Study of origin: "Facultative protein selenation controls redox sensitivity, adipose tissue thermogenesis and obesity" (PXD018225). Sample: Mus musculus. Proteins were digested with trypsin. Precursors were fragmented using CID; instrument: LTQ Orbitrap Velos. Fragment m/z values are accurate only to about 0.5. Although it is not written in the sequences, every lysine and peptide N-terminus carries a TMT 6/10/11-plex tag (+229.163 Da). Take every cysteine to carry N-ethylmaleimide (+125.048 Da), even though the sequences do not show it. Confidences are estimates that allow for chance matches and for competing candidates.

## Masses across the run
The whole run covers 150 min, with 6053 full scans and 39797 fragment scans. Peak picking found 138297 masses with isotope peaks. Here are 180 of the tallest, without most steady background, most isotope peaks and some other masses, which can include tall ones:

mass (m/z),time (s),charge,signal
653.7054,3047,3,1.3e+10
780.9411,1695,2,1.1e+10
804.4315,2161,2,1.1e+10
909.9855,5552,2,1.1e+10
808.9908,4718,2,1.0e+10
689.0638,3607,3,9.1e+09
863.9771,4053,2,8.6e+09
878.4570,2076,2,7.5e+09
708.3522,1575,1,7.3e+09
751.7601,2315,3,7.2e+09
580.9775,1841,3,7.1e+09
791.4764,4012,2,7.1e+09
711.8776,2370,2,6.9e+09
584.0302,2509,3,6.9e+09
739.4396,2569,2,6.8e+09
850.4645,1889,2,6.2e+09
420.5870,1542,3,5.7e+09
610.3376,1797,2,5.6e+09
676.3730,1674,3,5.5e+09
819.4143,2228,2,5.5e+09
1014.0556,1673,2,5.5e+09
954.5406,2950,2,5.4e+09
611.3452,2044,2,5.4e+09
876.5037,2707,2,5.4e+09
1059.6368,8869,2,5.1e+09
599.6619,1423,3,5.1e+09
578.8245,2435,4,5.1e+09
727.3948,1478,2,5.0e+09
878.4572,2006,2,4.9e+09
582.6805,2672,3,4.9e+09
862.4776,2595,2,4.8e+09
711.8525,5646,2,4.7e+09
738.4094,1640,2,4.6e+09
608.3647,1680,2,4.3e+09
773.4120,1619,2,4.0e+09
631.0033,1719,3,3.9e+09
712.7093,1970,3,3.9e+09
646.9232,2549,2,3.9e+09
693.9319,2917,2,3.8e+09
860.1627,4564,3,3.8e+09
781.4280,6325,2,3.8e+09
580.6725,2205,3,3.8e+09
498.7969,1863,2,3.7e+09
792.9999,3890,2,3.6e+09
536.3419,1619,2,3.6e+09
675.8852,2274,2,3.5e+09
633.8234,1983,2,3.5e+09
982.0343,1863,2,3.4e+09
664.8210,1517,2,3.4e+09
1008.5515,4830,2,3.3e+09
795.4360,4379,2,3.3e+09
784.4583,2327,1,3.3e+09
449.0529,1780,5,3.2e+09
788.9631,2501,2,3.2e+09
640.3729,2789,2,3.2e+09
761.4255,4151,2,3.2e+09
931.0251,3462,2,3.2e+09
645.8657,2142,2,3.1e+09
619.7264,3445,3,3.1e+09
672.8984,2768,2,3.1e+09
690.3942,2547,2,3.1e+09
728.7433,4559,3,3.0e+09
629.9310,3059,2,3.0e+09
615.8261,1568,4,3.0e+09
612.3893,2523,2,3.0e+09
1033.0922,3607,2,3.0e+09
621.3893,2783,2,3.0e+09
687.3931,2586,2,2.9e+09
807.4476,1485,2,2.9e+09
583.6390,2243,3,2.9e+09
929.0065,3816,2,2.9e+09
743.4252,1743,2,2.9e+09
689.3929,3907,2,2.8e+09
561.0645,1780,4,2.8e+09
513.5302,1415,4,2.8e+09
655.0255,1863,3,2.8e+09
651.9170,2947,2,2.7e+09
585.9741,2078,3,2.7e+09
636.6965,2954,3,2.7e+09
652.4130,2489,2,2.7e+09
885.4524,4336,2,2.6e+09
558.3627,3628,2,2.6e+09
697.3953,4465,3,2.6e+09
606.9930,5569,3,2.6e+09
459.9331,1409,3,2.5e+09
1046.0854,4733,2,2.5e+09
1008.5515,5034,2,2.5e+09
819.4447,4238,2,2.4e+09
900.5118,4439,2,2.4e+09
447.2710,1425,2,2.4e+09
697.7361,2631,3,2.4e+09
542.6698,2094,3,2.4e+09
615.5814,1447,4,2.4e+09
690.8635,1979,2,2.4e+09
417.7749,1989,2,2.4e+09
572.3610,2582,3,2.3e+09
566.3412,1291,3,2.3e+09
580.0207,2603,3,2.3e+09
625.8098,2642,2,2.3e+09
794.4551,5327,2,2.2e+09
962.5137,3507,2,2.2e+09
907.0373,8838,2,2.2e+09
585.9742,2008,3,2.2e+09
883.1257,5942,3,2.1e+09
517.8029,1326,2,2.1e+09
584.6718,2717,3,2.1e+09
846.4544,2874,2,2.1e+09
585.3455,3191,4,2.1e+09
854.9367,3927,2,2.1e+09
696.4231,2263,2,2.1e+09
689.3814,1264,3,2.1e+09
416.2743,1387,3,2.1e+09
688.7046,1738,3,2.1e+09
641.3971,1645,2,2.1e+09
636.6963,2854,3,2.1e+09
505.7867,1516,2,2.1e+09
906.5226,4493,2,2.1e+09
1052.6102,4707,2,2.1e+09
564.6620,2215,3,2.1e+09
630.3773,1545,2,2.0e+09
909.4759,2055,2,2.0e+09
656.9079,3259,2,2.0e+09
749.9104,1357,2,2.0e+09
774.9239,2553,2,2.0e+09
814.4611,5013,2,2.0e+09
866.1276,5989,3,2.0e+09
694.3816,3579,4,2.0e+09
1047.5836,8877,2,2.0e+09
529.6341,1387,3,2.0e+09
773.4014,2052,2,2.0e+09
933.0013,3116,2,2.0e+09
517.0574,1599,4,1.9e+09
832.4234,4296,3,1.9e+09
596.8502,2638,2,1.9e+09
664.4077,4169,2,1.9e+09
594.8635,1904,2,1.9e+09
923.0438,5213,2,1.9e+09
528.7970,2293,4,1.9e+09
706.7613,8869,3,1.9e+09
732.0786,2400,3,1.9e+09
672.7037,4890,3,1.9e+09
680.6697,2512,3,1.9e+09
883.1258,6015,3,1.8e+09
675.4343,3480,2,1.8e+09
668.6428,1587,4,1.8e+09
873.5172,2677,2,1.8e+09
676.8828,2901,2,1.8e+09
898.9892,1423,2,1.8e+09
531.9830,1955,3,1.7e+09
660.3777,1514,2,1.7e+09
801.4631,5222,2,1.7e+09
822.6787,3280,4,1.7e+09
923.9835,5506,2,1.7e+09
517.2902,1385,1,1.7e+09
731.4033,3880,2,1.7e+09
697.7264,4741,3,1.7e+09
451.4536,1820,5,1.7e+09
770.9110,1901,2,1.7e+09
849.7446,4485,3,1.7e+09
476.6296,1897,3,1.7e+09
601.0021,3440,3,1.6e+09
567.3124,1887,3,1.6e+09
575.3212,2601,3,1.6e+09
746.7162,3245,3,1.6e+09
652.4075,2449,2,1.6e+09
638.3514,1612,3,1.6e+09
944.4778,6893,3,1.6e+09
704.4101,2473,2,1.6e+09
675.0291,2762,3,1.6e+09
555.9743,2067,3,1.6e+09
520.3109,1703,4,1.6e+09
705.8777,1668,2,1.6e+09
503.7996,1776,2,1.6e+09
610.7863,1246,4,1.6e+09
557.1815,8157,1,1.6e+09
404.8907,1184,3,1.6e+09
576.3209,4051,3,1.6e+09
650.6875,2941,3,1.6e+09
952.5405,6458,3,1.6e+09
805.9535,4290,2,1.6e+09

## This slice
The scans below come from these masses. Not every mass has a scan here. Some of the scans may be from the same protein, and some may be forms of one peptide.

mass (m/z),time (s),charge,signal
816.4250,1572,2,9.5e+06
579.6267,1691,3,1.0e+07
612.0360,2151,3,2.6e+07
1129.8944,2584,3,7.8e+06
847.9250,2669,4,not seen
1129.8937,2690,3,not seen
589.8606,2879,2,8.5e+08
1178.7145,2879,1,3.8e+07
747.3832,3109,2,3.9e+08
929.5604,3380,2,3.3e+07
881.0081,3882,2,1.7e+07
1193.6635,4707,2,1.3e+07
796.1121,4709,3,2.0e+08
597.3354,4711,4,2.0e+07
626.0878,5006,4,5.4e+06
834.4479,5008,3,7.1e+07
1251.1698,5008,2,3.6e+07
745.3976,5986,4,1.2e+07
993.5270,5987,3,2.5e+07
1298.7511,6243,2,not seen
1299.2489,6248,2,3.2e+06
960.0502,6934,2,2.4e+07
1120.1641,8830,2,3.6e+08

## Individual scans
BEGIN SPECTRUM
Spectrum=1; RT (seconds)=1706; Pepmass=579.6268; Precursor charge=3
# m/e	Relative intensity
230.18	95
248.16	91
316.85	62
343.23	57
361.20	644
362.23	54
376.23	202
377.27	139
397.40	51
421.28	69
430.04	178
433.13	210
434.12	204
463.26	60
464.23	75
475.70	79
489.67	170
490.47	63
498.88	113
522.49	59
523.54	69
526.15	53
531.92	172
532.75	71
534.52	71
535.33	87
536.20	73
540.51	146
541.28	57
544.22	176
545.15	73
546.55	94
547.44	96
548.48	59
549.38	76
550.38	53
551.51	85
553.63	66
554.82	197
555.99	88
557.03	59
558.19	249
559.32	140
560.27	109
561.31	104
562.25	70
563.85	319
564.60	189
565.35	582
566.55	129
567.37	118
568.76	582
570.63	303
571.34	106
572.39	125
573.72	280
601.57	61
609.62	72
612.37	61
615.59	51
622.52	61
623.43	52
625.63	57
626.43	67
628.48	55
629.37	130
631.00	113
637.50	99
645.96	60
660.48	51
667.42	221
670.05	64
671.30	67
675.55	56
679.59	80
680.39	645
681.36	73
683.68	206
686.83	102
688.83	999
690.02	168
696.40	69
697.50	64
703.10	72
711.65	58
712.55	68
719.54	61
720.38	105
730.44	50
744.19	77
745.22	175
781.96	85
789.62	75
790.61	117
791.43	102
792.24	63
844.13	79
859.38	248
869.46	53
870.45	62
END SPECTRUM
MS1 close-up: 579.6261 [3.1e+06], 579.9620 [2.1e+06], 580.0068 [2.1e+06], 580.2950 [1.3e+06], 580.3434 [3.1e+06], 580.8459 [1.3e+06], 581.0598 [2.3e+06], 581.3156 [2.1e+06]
First choice: not identified

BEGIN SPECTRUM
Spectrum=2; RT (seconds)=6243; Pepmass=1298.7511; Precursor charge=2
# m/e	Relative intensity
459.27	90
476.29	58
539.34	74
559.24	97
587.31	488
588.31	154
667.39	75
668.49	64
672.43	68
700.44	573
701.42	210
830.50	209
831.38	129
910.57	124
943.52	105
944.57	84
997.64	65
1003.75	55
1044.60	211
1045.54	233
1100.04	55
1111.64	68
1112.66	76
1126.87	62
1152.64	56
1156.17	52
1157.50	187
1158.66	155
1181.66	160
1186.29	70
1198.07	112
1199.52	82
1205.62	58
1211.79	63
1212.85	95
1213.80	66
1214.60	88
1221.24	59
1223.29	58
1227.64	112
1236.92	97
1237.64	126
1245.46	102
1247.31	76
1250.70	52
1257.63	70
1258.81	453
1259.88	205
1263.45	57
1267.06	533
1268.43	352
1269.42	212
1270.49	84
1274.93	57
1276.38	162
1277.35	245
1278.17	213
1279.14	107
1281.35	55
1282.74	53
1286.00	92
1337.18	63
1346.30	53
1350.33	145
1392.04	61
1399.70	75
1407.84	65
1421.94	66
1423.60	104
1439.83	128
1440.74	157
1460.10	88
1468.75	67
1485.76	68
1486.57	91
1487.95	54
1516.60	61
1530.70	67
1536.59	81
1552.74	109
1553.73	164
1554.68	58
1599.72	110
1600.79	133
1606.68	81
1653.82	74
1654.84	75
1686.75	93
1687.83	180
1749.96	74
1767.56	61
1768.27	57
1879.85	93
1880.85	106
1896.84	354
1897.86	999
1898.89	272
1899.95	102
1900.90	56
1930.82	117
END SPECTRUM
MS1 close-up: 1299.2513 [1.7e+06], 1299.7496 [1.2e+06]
First choice: SAAQLPLSNSLQLTLYQYK, 99%
Source protein: Prostaglandin E synthase 2 (Ptges2, Q8BWM0)
Ion assignments: y_2+ (539.34); y_3+ (667.39); y_4+ (830.50); y_5+ (943.52); y_6+ (1044.60); y_10+ (1485.76); y_14+ (1896.84); b_3+ (459.27); b_4+ (587.31); b_5+ (700.44); b_7+ (910.57); b_8+ (997.64); b_9+ (1111.64); b_12+ (1439.83); b_13+ (1552.74); b_14+ (1653.82); y_10-NH3+ (1468.75); b_10-NH3+ (1181.66); b_12-H2O+ (1421.94); b_15-NH3+ (1749.96); a_4+ (559.24); a_5+ (672.43); b_4+ 13C (588.31); b_5+ 13C (701.42); y_4+ 13C (831.38); b_14+ 13C (1654.84)

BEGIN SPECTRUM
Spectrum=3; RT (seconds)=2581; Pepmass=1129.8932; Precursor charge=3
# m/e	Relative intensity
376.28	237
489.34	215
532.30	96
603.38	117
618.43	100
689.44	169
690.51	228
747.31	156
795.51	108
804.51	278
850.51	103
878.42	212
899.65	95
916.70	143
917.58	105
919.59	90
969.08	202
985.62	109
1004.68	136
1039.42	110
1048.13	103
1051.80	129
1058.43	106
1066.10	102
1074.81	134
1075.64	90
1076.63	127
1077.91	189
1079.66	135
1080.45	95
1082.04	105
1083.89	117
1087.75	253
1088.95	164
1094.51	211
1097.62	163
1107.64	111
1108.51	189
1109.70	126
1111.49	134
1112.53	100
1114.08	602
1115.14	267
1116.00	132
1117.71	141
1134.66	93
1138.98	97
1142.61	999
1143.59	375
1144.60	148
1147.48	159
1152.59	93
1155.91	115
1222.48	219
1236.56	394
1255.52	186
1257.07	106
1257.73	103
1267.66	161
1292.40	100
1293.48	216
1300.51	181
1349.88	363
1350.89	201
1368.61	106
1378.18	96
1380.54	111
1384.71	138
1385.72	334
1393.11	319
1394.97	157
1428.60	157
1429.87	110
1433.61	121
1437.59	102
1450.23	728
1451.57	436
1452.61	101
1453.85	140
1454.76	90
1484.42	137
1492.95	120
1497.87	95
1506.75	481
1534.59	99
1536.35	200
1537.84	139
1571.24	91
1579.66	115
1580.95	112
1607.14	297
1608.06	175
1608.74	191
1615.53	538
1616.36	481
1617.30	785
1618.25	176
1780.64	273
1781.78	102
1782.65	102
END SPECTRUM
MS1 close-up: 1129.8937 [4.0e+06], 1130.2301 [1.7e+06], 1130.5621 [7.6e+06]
First choice: SSQASGMSEQASATCPPRDPEQVAELK, 99%
Source protein: General vesicular transport factor p115 (Uso1, Q9Z1Z0)
Ion assignments: y_1+ (376.28); y_2+ (489.34); y_3+ (618.43); y_4+ (689.44); y_8+ (1142.61); y_9+ (1257.73); y_12++ (804.51); y_14++ (969.08); y_15++ (1004.68); y_16++ (1048.13); y_18++ (1147.48); y_20++ (1255.52); y_22++ (1349.88); y_23++ (1393.11); y_24++ (1428.60); y_25++ (1492.95); y_26++ (1536.35); b_3+ (532.30); b_4+ (603.38); b_6+ (747.31); b_7+ (878.42); b_9+ (1094.51); b_10+ (1222.48); b_11+ (1293.48); b_12+ (1380.54); b_13+ (1451.57); b_15+ (1780.64); b_18++ (1066.10); b_21++ (1236.56); b_22++ (1300.51); b_24++ (1385.72); b_25++ (1450.23); b_26++ (1506.75); b_13-H2O+ (1433.61); y_8+ 13C (1143.59); b_13+ 13C (1452.61); b_15+ 13C (1781.78)

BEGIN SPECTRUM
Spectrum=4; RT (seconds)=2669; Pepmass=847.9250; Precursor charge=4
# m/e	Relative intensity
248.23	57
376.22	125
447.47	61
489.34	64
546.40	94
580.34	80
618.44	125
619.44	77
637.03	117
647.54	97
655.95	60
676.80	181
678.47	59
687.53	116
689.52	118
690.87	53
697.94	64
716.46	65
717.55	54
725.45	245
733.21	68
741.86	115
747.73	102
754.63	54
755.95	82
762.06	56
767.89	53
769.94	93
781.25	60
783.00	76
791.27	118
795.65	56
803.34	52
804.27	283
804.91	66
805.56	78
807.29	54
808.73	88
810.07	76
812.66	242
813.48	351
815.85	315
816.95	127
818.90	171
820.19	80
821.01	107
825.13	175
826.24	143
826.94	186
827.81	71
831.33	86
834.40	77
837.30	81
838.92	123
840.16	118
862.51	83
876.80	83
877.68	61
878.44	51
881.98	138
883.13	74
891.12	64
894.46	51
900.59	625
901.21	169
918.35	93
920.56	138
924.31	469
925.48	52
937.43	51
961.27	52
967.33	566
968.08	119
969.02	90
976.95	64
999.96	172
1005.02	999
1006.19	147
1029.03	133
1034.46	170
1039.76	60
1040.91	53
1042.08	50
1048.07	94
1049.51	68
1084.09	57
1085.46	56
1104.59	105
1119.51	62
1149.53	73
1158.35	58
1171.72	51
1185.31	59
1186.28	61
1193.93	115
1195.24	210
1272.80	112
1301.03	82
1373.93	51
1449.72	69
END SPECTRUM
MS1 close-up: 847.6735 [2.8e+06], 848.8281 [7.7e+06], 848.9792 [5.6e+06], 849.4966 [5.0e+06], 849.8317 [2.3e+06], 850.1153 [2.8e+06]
First choice: SSQASGMSEQASATCPPRDPEQVAELK selected as M+1, 98%
Source protein: General vesicular transport factor p115 (Uso1, Q9Z1Z0)
Ion assignments: y_2+ (489.34); y_3+ (618.44); y_4+ (689.52); y_11++ (755.95); y_13++ (918.35); y_16++ (1048.07); y_19+++ (808.73); y_22+++ (900.59); b_15++ (891.12); b_22++ (1301.03); b_14-H2O++ (767.89); b_15-H2O++ (881.98); y_1+ or a_2+ (376.22)

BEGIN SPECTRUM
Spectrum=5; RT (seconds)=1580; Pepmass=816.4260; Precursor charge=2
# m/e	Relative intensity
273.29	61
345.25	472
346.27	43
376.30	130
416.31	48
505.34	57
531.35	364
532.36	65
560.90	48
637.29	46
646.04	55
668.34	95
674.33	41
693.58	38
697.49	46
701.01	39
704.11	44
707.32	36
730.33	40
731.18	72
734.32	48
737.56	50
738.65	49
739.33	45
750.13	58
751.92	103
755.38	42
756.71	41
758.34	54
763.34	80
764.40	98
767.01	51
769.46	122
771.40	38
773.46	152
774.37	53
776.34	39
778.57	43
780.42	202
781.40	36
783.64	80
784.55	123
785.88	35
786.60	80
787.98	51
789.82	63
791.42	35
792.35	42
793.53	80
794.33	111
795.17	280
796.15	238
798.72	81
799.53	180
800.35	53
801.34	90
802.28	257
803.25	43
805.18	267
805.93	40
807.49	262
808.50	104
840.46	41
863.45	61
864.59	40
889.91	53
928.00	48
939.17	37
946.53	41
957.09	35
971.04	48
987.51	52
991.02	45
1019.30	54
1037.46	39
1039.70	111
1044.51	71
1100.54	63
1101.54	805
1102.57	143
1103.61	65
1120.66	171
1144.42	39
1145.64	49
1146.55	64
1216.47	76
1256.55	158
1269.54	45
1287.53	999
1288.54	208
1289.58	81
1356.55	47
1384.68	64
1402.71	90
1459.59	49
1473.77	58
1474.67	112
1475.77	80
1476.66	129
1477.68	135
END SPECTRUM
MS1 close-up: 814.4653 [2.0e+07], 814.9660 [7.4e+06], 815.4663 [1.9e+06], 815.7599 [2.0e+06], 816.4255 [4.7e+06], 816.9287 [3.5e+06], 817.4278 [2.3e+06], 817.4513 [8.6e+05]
First choice: N(deam)ADGGFATYEK, 98%
Source protein: Lanosterol synthase (Lss, Q8BLN5)
Ion assignments: y_1+ (376.30); y_2+ (505.34); y_3+ (668.34); y_4+ (769.46); y_5+ (840.46); y_6+ (987.51); y_7+ (1044.51); y_8+ (1101.54); y_10+ (1287.53); b_1+ (345.25); b_2+ (416.31); b_3+ (531.35); b_6+ (792.35); b_7+ (863.45); b_10+ (1256.55); b_8-H2O+ (946.53); a_6+ (764.40); p-H2O++ (807.49); b_3+ 13C (532.36); b_7+ 13C (864.59); y_8+ 13C (1102.57); y_10+ 13C (1288.54)

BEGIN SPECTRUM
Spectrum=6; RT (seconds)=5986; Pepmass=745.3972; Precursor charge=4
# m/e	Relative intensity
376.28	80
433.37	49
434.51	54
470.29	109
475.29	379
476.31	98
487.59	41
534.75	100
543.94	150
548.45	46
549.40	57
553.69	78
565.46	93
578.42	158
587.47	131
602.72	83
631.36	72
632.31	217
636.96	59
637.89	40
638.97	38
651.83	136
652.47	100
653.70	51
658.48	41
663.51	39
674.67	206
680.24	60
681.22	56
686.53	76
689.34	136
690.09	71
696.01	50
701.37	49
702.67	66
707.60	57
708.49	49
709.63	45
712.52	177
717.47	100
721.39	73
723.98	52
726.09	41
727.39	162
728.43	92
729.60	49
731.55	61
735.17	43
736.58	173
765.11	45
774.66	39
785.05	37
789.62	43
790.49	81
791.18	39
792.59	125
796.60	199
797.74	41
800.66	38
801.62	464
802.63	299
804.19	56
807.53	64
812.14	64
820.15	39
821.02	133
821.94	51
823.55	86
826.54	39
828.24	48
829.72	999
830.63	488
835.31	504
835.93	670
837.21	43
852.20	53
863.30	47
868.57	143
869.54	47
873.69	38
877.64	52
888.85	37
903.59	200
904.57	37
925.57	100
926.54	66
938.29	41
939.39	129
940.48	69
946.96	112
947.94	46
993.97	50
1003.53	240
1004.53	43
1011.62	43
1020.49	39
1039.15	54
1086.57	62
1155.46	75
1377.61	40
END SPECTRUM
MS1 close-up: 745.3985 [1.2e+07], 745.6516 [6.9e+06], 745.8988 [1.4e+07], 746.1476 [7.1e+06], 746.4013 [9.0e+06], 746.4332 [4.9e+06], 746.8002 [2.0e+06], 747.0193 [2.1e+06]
First choice: GTADFFAFSFGPNNFRPSNTVVK, 99%
Source protein: Beta-klotho (Klb, Q99N32)
Ion assignments: y_1+ (376.28); y_2+ (475.29); y_8++ (565.46); y_12++ (801.62); y_12+++ (534.75); y_13++ (829.72); y_14++ (903.59); y_14+++ (602.72); y_15++ (946.96); y_16++ (1020.49); b_5+ (721.39); b_6+ (868.57); b_7+ (939.39); b_7++ (470.29); b_8++ (543.94); b_9++ (587.47); b_11+ (1377.61); b_11++ (689.34); b_15++ (925.57); b_16++ (1003.53); y_12-H2O++ (792.59); y_13-H2O++ (821.02); y_2+ 13C (476.31); b_6+ 13C (869.54); b_7+ 13C (940.48)

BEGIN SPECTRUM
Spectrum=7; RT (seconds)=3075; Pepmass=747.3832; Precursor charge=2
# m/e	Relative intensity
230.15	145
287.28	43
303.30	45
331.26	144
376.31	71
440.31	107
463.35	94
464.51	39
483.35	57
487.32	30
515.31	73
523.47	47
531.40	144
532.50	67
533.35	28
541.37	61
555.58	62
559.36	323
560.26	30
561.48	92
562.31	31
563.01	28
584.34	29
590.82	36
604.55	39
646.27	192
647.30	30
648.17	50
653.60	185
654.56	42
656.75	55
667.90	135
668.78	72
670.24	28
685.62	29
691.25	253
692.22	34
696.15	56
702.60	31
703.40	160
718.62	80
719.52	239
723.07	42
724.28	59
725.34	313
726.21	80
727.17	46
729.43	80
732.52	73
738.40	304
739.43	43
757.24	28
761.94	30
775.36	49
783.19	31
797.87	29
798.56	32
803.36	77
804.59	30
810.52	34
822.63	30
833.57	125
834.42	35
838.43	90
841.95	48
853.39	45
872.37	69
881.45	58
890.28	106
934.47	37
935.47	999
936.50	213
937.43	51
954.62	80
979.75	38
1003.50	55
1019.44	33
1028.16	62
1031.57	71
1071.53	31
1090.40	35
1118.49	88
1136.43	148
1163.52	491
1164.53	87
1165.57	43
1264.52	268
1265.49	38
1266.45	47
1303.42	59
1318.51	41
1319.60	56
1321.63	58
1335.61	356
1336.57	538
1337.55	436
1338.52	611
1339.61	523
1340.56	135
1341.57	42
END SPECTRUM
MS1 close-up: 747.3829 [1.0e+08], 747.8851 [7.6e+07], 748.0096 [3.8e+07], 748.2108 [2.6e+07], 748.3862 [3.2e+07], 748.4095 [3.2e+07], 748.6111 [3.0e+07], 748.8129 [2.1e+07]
First choice: TCPFCSK, 99%
Source protein: Prostaglandin E synthase 2 (Ptges2, Q8BWM0)
Ion assignments: y_1+ (376.31); y_2+ (463.35); y_3+ (691.25); y_4+ (838.43); y_5+ (935.47); y_6+ (1163.52); b_1+ (331.26); b_2+ (559.36); b_4+ (803.36); b_5+ (1031.57); b_6+ (1118.49); b_2-H2O+ (541.37); a_1+ (303.30); a_2+ (531.40); p-H2O++ (738.40); y_2+ 13C (464.51); b_2+ 13C (560.26); y_3+ 13C (692.22); y_5+ 13C (936.50); y_6+ 13C (1164.53)

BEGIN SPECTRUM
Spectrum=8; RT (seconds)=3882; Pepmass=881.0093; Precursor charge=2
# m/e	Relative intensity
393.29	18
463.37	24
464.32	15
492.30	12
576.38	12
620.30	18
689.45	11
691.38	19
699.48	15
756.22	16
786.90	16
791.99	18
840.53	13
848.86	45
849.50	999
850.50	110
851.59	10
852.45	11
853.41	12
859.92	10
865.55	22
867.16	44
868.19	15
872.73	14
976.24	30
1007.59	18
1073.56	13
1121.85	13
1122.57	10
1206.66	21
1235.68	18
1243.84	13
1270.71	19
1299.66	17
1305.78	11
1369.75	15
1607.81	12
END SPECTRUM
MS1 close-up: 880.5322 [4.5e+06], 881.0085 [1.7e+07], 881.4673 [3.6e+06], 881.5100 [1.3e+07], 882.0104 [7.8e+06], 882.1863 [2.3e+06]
First choice: YVGAAAM(ox)YLISK, 90%
Source protein: Prostaglandin E synthase 2 (Ptges2, Q8BWM0)
Ion assignments: y_2+ (463.37)

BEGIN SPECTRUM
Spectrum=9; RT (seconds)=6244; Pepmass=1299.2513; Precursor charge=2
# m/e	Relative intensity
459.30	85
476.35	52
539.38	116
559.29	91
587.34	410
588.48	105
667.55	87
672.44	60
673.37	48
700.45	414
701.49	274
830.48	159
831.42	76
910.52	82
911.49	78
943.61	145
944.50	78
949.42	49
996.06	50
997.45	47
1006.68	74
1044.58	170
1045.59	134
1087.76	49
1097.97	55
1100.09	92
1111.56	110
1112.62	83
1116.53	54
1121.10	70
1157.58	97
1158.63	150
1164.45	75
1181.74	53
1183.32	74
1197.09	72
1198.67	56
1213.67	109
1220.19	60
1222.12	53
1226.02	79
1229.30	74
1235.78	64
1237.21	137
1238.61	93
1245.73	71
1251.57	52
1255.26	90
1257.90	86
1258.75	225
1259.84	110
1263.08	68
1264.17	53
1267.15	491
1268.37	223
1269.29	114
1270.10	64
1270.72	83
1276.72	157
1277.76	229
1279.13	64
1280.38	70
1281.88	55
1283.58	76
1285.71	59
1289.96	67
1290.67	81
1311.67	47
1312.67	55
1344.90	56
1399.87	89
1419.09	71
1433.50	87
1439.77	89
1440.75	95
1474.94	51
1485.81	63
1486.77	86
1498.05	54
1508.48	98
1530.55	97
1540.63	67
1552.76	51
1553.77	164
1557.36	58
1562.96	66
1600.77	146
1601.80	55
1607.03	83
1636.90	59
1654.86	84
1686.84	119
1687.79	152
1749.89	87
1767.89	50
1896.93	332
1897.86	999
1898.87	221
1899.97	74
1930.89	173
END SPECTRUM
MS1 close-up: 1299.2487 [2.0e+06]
Compared with scan 2, the neutral mass is about 1.00 Da heavier. Shared peaks include scan 2's b_7+, b_8+, y_2+, y_3+, y_4+, y_5+, y_6+ and y_10+.
First choice: SAAQLPLSN(deam)SLQLTLYQYK, 70%; SAAQLPLSNSLQ(deam)LTLYQYK, 15%
Source protein: Prostaglandin E synthase 2 (Ptges2, Q8BWM0)
Ion assignments, taking the likeliest candidate: y_2+ (539.38); y_3+ (667.55); y_4+ (830.48); y_5+ (943.61); y_6+ (1044.58); y_7+ (1157.58); y_8+ (1285.71); y_10+ (1485.81); y_11+ (1600.77); y_12+ (1687.79); y_14+ (1897.86); b_3+ (459.30); b_4+ (587.34); b_5+ (700.45); b_7+ (910.52); b_8+ (997.45); b_11+ (1312.67); b_12+ (1440.75); b_13+ (1553.77); b_14+ (1654.86); b_15+ (1767.89); b_16+ (1930.89); b_10-H2O+ (1181.74); b_14-H2O+ (1636.90); b_15-H2O+ (1749.89); a_4+ (559.29); a_5+ (672.44); b_4+ 13C (588.48); y_4+ 13C (831.42); y_5+ 13C (944.50); y_6+ 13C (1045.59); y_11+ 13C (1601.80); y_14+ 13C (1898.87)

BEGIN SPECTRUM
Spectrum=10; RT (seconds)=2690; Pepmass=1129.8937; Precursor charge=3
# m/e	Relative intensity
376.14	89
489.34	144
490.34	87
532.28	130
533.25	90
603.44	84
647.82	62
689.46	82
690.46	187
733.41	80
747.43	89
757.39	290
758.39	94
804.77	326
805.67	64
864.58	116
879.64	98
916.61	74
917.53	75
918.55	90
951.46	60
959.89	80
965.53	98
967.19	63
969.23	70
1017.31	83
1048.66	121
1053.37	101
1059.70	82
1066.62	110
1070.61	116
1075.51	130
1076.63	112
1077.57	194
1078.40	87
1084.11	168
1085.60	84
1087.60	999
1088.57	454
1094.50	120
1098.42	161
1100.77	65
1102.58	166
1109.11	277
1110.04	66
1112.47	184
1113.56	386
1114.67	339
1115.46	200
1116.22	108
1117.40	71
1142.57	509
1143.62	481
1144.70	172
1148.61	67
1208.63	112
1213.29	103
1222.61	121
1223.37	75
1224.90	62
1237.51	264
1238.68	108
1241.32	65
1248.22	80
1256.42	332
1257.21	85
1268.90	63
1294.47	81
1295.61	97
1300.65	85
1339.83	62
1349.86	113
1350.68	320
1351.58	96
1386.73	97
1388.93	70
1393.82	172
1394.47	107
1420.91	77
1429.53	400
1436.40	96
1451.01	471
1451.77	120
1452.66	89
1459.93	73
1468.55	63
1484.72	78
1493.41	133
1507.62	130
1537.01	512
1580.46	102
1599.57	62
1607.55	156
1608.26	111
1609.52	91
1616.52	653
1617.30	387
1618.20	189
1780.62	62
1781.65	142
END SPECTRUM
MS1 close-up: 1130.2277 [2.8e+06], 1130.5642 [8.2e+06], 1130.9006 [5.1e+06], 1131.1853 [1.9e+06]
The same precursor as scan 3, but 2 min later. Shared peaks include that scan's b_15+, b_22++, y_2+, y_4+, y_8+, y_12++, y_14++ and y_22++.
First choice: SSQASGMSEQASATCPPRDPEQVAELK, 99%
Source protein: General vesicular transport factor p115 (Uso1, Q9Z1Z0)
Ion assignments: y_2+ (489.34); y_4+ (689.46); y_6+ (916.61); y_8+ (1142.57); y_12++ (804.77); y_13++ (918.55); y_14++ (969.23); y_22++ (1349.86); b_3+ (532.28); b_4+ (603.44); b_5+ (690.46); b_6+ (747.43); b_8+ (965.53); b_9+ (1094.50); b_10+ (1222.61); b_15+ (1780.62); b_22++ (1300.65); b_9-NH3+ (1077.57); y_1+ or a_2+ (376.14); b_9-NH3+ 13C (1078.40)

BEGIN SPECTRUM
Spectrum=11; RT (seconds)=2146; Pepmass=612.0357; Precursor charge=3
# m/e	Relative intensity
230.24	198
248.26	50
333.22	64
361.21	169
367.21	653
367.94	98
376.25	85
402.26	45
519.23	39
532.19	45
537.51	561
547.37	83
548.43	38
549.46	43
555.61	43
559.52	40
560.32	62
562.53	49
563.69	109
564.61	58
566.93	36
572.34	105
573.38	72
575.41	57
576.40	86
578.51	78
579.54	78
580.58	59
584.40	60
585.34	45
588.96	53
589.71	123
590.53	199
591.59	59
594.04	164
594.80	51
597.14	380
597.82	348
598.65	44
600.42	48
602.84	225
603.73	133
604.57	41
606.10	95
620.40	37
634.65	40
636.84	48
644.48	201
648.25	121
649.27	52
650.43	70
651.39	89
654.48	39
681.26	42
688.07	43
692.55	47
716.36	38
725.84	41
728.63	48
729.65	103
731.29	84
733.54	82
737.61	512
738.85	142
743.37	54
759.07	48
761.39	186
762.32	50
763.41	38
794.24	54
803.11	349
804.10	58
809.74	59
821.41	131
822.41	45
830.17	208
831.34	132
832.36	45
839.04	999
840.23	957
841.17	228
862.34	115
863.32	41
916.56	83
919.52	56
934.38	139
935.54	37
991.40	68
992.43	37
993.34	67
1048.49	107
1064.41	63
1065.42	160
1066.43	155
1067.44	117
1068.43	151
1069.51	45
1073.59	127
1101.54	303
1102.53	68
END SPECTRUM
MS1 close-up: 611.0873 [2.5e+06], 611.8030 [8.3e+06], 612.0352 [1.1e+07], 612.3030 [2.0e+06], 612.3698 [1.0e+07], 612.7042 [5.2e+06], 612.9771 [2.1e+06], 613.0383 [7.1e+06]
First choice: MWTLPQDKK, 99%
Source protein: p21-activated protein kinase-interacting protein 1 (Pak1ip1, Q9DCE5)
Ion assignments: y_1+ (376.25); y_2+ (733.54); y_2++ (367.21); y_5+ (1073.59); y_5++ (537.51); y_6++ (594.04); y_7++ (644.48); y_8++ (737.61); b_1+ (361.21); b_2+ (547.37); b_3+ (648.25); b_4+ (761.39); b_7+ (1101.54); a_1+ (333.22); a_2+ (519.23); a_3+ (620.40); p-H2O+++ (606.10); b_2+ 13C (548.43); b_3+ 13C (649.27); b_4+ 13C (762.32); b_7+ 13C (1102.53)

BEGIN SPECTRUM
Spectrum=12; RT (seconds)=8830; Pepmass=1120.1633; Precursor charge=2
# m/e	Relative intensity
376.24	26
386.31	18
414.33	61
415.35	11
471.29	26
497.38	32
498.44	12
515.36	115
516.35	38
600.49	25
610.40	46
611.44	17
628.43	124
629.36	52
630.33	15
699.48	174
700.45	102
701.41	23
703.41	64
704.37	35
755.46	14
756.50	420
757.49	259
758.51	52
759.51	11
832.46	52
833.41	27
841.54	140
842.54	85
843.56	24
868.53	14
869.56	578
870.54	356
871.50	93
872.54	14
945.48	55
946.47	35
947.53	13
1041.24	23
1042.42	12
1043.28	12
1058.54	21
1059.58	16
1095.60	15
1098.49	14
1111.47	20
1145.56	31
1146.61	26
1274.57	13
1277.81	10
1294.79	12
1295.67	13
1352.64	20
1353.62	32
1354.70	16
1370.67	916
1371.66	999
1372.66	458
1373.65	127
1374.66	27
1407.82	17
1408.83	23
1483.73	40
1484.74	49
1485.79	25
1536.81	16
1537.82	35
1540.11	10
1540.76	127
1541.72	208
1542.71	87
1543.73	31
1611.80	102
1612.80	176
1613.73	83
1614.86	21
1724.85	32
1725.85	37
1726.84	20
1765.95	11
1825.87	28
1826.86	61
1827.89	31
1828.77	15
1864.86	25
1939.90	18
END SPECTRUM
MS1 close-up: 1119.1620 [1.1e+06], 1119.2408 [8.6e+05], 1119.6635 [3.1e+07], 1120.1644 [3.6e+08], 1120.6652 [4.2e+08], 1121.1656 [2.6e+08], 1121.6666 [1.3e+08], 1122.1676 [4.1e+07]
First choice: AITIAGIPQSIIECVK, 99%
Source protein: Poly(rC)-binding protein 2 (Pcbp2, Q61990)
Ion assignments: y_1+ (376.24); y_3+ (703.41); y_4+ (832.46); y_5+ (945.48); y_6+ (1058.54); y_7+ (1145.56); y_9+ (1370.67); y_10+ (1483.73); y_11+ (1540.76); y_12+ (1611.80); y_13+ (1724.85); b_2+ (414.33); b_3+ (515.36); b_4+ (628.43); b_5+ (699.48); b_6+ (756.50); b_7+ (869.56); b_11+ (1294.79); b_3-H2O+ (497.38); b_4-H2O+ (610.40); b_11-NH3+ (1277.81); a_2+ (386.31); a_4+ (600.49); a_7+ (841.54); b_2+ 13C (415.35); b_3-H2O+ 13C (498.44); b_3+ 13C (516.35); b_4-H2O+ 13C (611.44); b_4+ 13C (629.36); b_5+ 13C (700.45); y_3+ 13C (704.37); b_6+ 13C (757.49); y_4+ 13C (833.41); b_7+ 13C (870.54); y_5+ 13C (946.47); y_6+ 13C (1059.58); y_7+ 13C (1146.61); y_13+ 13C (1725.85)

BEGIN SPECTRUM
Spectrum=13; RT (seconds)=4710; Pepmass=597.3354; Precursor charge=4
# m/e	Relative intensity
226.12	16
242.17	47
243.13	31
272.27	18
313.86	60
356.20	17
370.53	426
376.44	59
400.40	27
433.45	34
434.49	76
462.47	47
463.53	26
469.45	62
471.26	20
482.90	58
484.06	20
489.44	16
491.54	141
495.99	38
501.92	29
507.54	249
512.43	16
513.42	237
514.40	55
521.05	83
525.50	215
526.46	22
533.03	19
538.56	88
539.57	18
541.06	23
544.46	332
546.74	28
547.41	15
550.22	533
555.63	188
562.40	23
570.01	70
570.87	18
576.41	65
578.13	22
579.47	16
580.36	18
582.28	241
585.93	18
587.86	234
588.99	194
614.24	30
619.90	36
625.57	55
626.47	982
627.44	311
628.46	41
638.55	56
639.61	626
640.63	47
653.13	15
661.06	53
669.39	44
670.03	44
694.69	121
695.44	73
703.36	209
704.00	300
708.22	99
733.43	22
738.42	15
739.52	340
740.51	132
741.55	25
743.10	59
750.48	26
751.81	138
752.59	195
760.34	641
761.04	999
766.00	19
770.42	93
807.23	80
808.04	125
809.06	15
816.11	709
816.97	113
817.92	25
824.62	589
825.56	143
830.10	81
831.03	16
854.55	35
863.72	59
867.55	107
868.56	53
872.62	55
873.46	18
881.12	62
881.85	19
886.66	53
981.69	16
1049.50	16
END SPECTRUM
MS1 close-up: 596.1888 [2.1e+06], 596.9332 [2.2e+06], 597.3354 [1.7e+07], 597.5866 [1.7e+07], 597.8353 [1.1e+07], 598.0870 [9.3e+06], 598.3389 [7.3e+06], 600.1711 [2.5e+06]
First choice: AVLLLQNQCPSITEHIPR, 99%
Source protein: Lanosterol synthase (Lss, Q8BLN5)
Ion assignments: y_9++ (525.50); y_10++ (639.61); y_11++ (703.36); y_12++ (760.34); y_12+++ (507.54); y_13++ (824.62); y_13+++ (550.22); y_14++ (881.12); y_14+++ (587.86); b_2+ (400.40); b_3+ (513.42); b_4+ (626.47); b_5+ (739.52); b_5++ (370.53); b_6+ (867.55); b_7++ (491.54); b_8++ (555.63); y_6+ or b_11-H2O++ (752.59); b_3+ 13C (514.40); b_4+ 13C (627.44); b_5+ 13C (740.51)

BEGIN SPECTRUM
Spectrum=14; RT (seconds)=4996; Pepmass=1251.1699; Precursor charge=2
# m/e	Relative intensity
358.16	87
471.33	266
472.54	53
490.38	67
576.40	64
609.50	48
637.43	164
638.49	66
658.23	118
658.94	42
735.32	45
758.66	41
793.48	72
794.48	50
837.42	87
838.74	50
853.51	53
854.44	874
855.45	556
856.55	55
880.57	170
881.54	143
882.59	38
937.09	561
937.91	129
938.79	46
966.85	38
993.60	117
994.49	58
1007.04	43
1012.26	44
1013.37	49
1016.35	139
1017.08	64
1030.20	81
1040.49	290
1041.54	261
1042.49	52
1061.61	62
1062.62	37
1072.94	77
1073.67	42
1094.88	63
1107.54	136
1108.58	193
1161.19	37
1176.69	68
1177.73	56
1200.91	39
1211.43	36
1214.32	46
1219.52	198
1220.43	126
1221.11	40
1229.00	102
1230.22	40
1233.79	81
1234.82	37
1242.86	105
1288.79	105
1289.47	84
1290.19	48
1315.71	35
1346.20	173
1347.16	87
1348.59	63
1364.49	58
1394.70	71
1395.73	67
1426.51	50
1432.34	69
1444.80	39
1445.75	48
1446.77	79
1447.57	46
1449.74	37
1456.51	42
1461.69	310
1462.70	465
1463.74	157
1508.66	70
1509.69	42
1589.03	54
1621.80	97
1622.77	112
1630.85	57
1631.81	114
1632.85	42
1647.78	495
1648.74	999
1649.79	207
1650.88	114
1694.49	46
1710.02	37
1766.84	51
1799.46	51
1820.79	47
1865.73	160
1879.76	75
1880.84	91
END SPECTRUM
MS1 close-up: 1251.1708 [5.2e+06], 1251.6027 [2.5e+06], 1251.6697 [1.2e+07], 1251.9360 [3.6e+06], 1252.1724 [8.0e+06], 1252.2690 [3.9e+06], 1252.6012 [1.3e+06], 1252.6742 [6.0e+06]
First choice: QLPNGDWPQENISGVFNK, 99%
Source protein: Lanosterol synthase (Lss, Q8BLN5)
Ion assignments: y_2+ (490.38); y_3+ (637.43); y_5+ (793.48); y_6+ (880.57); y_7+ (993.60); y_8+ (1107.54); y_11+ (1461.69); y_12+ (1647.78); y_16++ (1016.35); b_1+ (358.16); b_2+ (471.33); b_6+ (854.44); b_7+ (1040.49); b_10+ (1394.70); b_11+ (1508.66); b_12+ (1621.80); y_9-NH3+ (1219.52); y_11-NH3+ (1444.80); y_12-NH3+ (1630.85); b_6-NH3+ (837.42); y_3+ 13C (638.49); b_6+ 13C (855.45); y_7+ 13C (994.49); y_9-NH3+ 13C (1220.43); b_10+ 13C (1395.73); b_11+ 13C (1509.69); b_12+ 13C (1622.77)

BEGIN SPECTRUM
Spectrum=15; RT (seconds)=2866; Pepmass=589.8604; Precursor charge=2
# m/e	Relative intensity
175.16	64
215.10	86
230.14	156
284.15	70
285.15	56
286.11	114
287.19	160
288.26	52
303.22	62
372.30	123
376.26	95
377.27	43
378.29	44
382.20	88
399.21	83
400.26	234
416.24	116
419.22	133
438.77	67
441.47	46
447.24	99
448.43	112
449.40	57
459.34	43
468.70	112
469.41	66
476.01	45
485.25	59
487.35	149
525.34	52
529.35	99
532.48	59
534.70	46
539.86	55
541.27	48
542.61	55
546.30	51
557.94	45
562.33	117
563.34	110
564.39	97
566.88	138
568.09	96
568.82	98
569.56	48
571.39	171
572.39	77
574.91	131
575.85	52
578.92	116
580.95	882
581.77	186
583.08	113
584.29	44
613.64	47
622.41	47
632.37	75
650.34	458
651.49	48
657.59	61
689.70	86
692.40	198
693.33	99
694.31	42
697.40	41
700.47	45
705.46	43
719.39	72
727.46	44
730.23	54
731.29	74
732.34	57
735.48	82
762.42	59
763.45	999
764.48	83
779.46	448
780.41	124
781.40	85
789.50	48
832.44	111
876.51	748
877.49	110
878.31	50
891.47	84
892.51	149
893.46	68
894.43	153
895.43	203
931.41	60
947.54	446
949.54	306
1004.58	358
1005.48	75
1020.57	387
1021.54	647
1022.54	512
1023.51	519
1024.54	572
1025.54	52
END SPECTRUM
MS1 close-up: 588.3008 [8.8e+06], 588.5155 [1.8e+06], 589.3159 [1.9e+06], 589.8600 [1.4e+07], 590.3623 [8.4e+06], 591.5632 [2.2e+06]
First choice: GLSYLLAGR, 99%
Source protein: Peroxisomal membrane protein PEX16 (Pex16, Q91XC9)
Ion assignments: y_1+ (175.16); y_3+ (303.22); y_4+ (416.24); y_5+ (529.35); y_6+ (692.40); y_7+ (779.46); y_8+ (892.51); b_1+ (287.19); b_2+ (400.26); b_3+ (487.35); b_4+ (650.34); b_5+ (763.45); b_6+ (876.51); b_7+ (947.54); b_8+ (1004.58); y_2-NH3+ (215.10); y_3-NH3+ (286.11); y_4-NH3+ (399.21); y_7-NH3+ (762.42); b_2-H2O+ (382.20); b_3-H2O+ (469.41); b_4-H2O+ (632.37); a_2+ (372.30); a_3+ (459.34); a_4+ (622.41); a_5+ (735.48); p-H2O++ (580.95); b_4+ 13C (651.49); y_6+ 13C (693.33); b_5+ 13C (764.48); y_7+ 13C (780.41); b_6+ 13C (877.49); y_8+ 13C (893.46); b_8+ 13C (1005.48)

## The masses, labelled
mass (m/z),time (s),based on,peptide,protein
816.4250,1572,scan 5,N(deam)ADGGFATYEK,Lss
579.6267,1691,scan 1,unknown,-
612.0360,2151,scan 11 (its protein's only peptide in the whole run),MWTLPQDKK,Pak1ip1 (rests on one peptide)
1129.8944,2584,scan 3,SSQASGMSEQASATCPPRDPEQVAELK,Uso1
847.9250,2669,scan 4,SSQASGMSEQASATCPPRDPEQVAELK selected as M+1,Uso1
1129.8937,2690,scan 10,SSQASGMSEQASATCPPRDPEQVAELK,Uso1
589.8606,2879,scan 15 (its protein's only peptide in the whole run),GLSYLLAGR,Pex16 (rests on one peptide)
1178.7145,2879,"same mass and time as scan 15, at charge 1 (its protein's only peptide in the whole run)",GLSYLLAGR,Pex16 (rests on one peptide)
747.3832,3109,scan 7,TCPFCSK,Ptges2
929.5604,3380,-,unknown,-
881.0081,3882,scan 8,YVGAAAM(ox)YLISK,Ptges2
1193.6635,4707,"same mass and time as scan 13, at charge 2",AVLLLQNQCPSITEHIPR,Lss
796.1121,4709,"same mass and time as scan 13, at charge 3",AVLLLQNQCPSITEHIPR,Lss
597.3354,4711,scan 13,AVLLLQNQCPSITEHIPR,Lss
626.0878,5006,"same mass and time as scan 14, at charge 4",QLPNGDWPQENISGVFNK,Lss
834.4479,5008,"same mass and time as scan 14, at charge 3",QLPNGDWPQENISGVFNK,Lss
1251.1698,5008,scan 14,QLPNGDWPQENISGVFNK,Lss
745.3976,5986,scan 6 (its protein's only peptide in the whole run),GTADFFAFSFGPNNFRPSNTVVK,Klb (rests on one peptide)
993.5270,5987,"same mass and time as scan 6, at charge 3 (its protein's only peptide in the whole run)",GTADFFAFSFGPNNFRPSNTVVK,Klb (rests on one peptide)
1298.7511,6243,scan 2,SAAQLPLSNSLQLTLYQYK,Ptges2
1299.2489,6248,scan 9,SAAQLPLSN(deam)SLQLTLYQYK (uncertain),Ptges2
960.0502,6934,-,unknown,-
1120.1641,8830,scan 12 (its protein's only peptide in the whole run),AITIAGIPQSIIECVK,Pcbp2 (rests on one peptide)

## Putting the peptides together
- Scans 2, 7, 8 and 9: 3 peptides of Prostaglandin E synthase 2 (Ptges2, Q8BWM0). These scans cover residues 89-114 and 279-290 of its 384 residues.
- Scans 5, 13 and 14: 3 peptides of Lanosterol synthase (Lss, Q8BLN5). These scans cover residues 464-481, 496-506 and 682-699 of its 733 residues.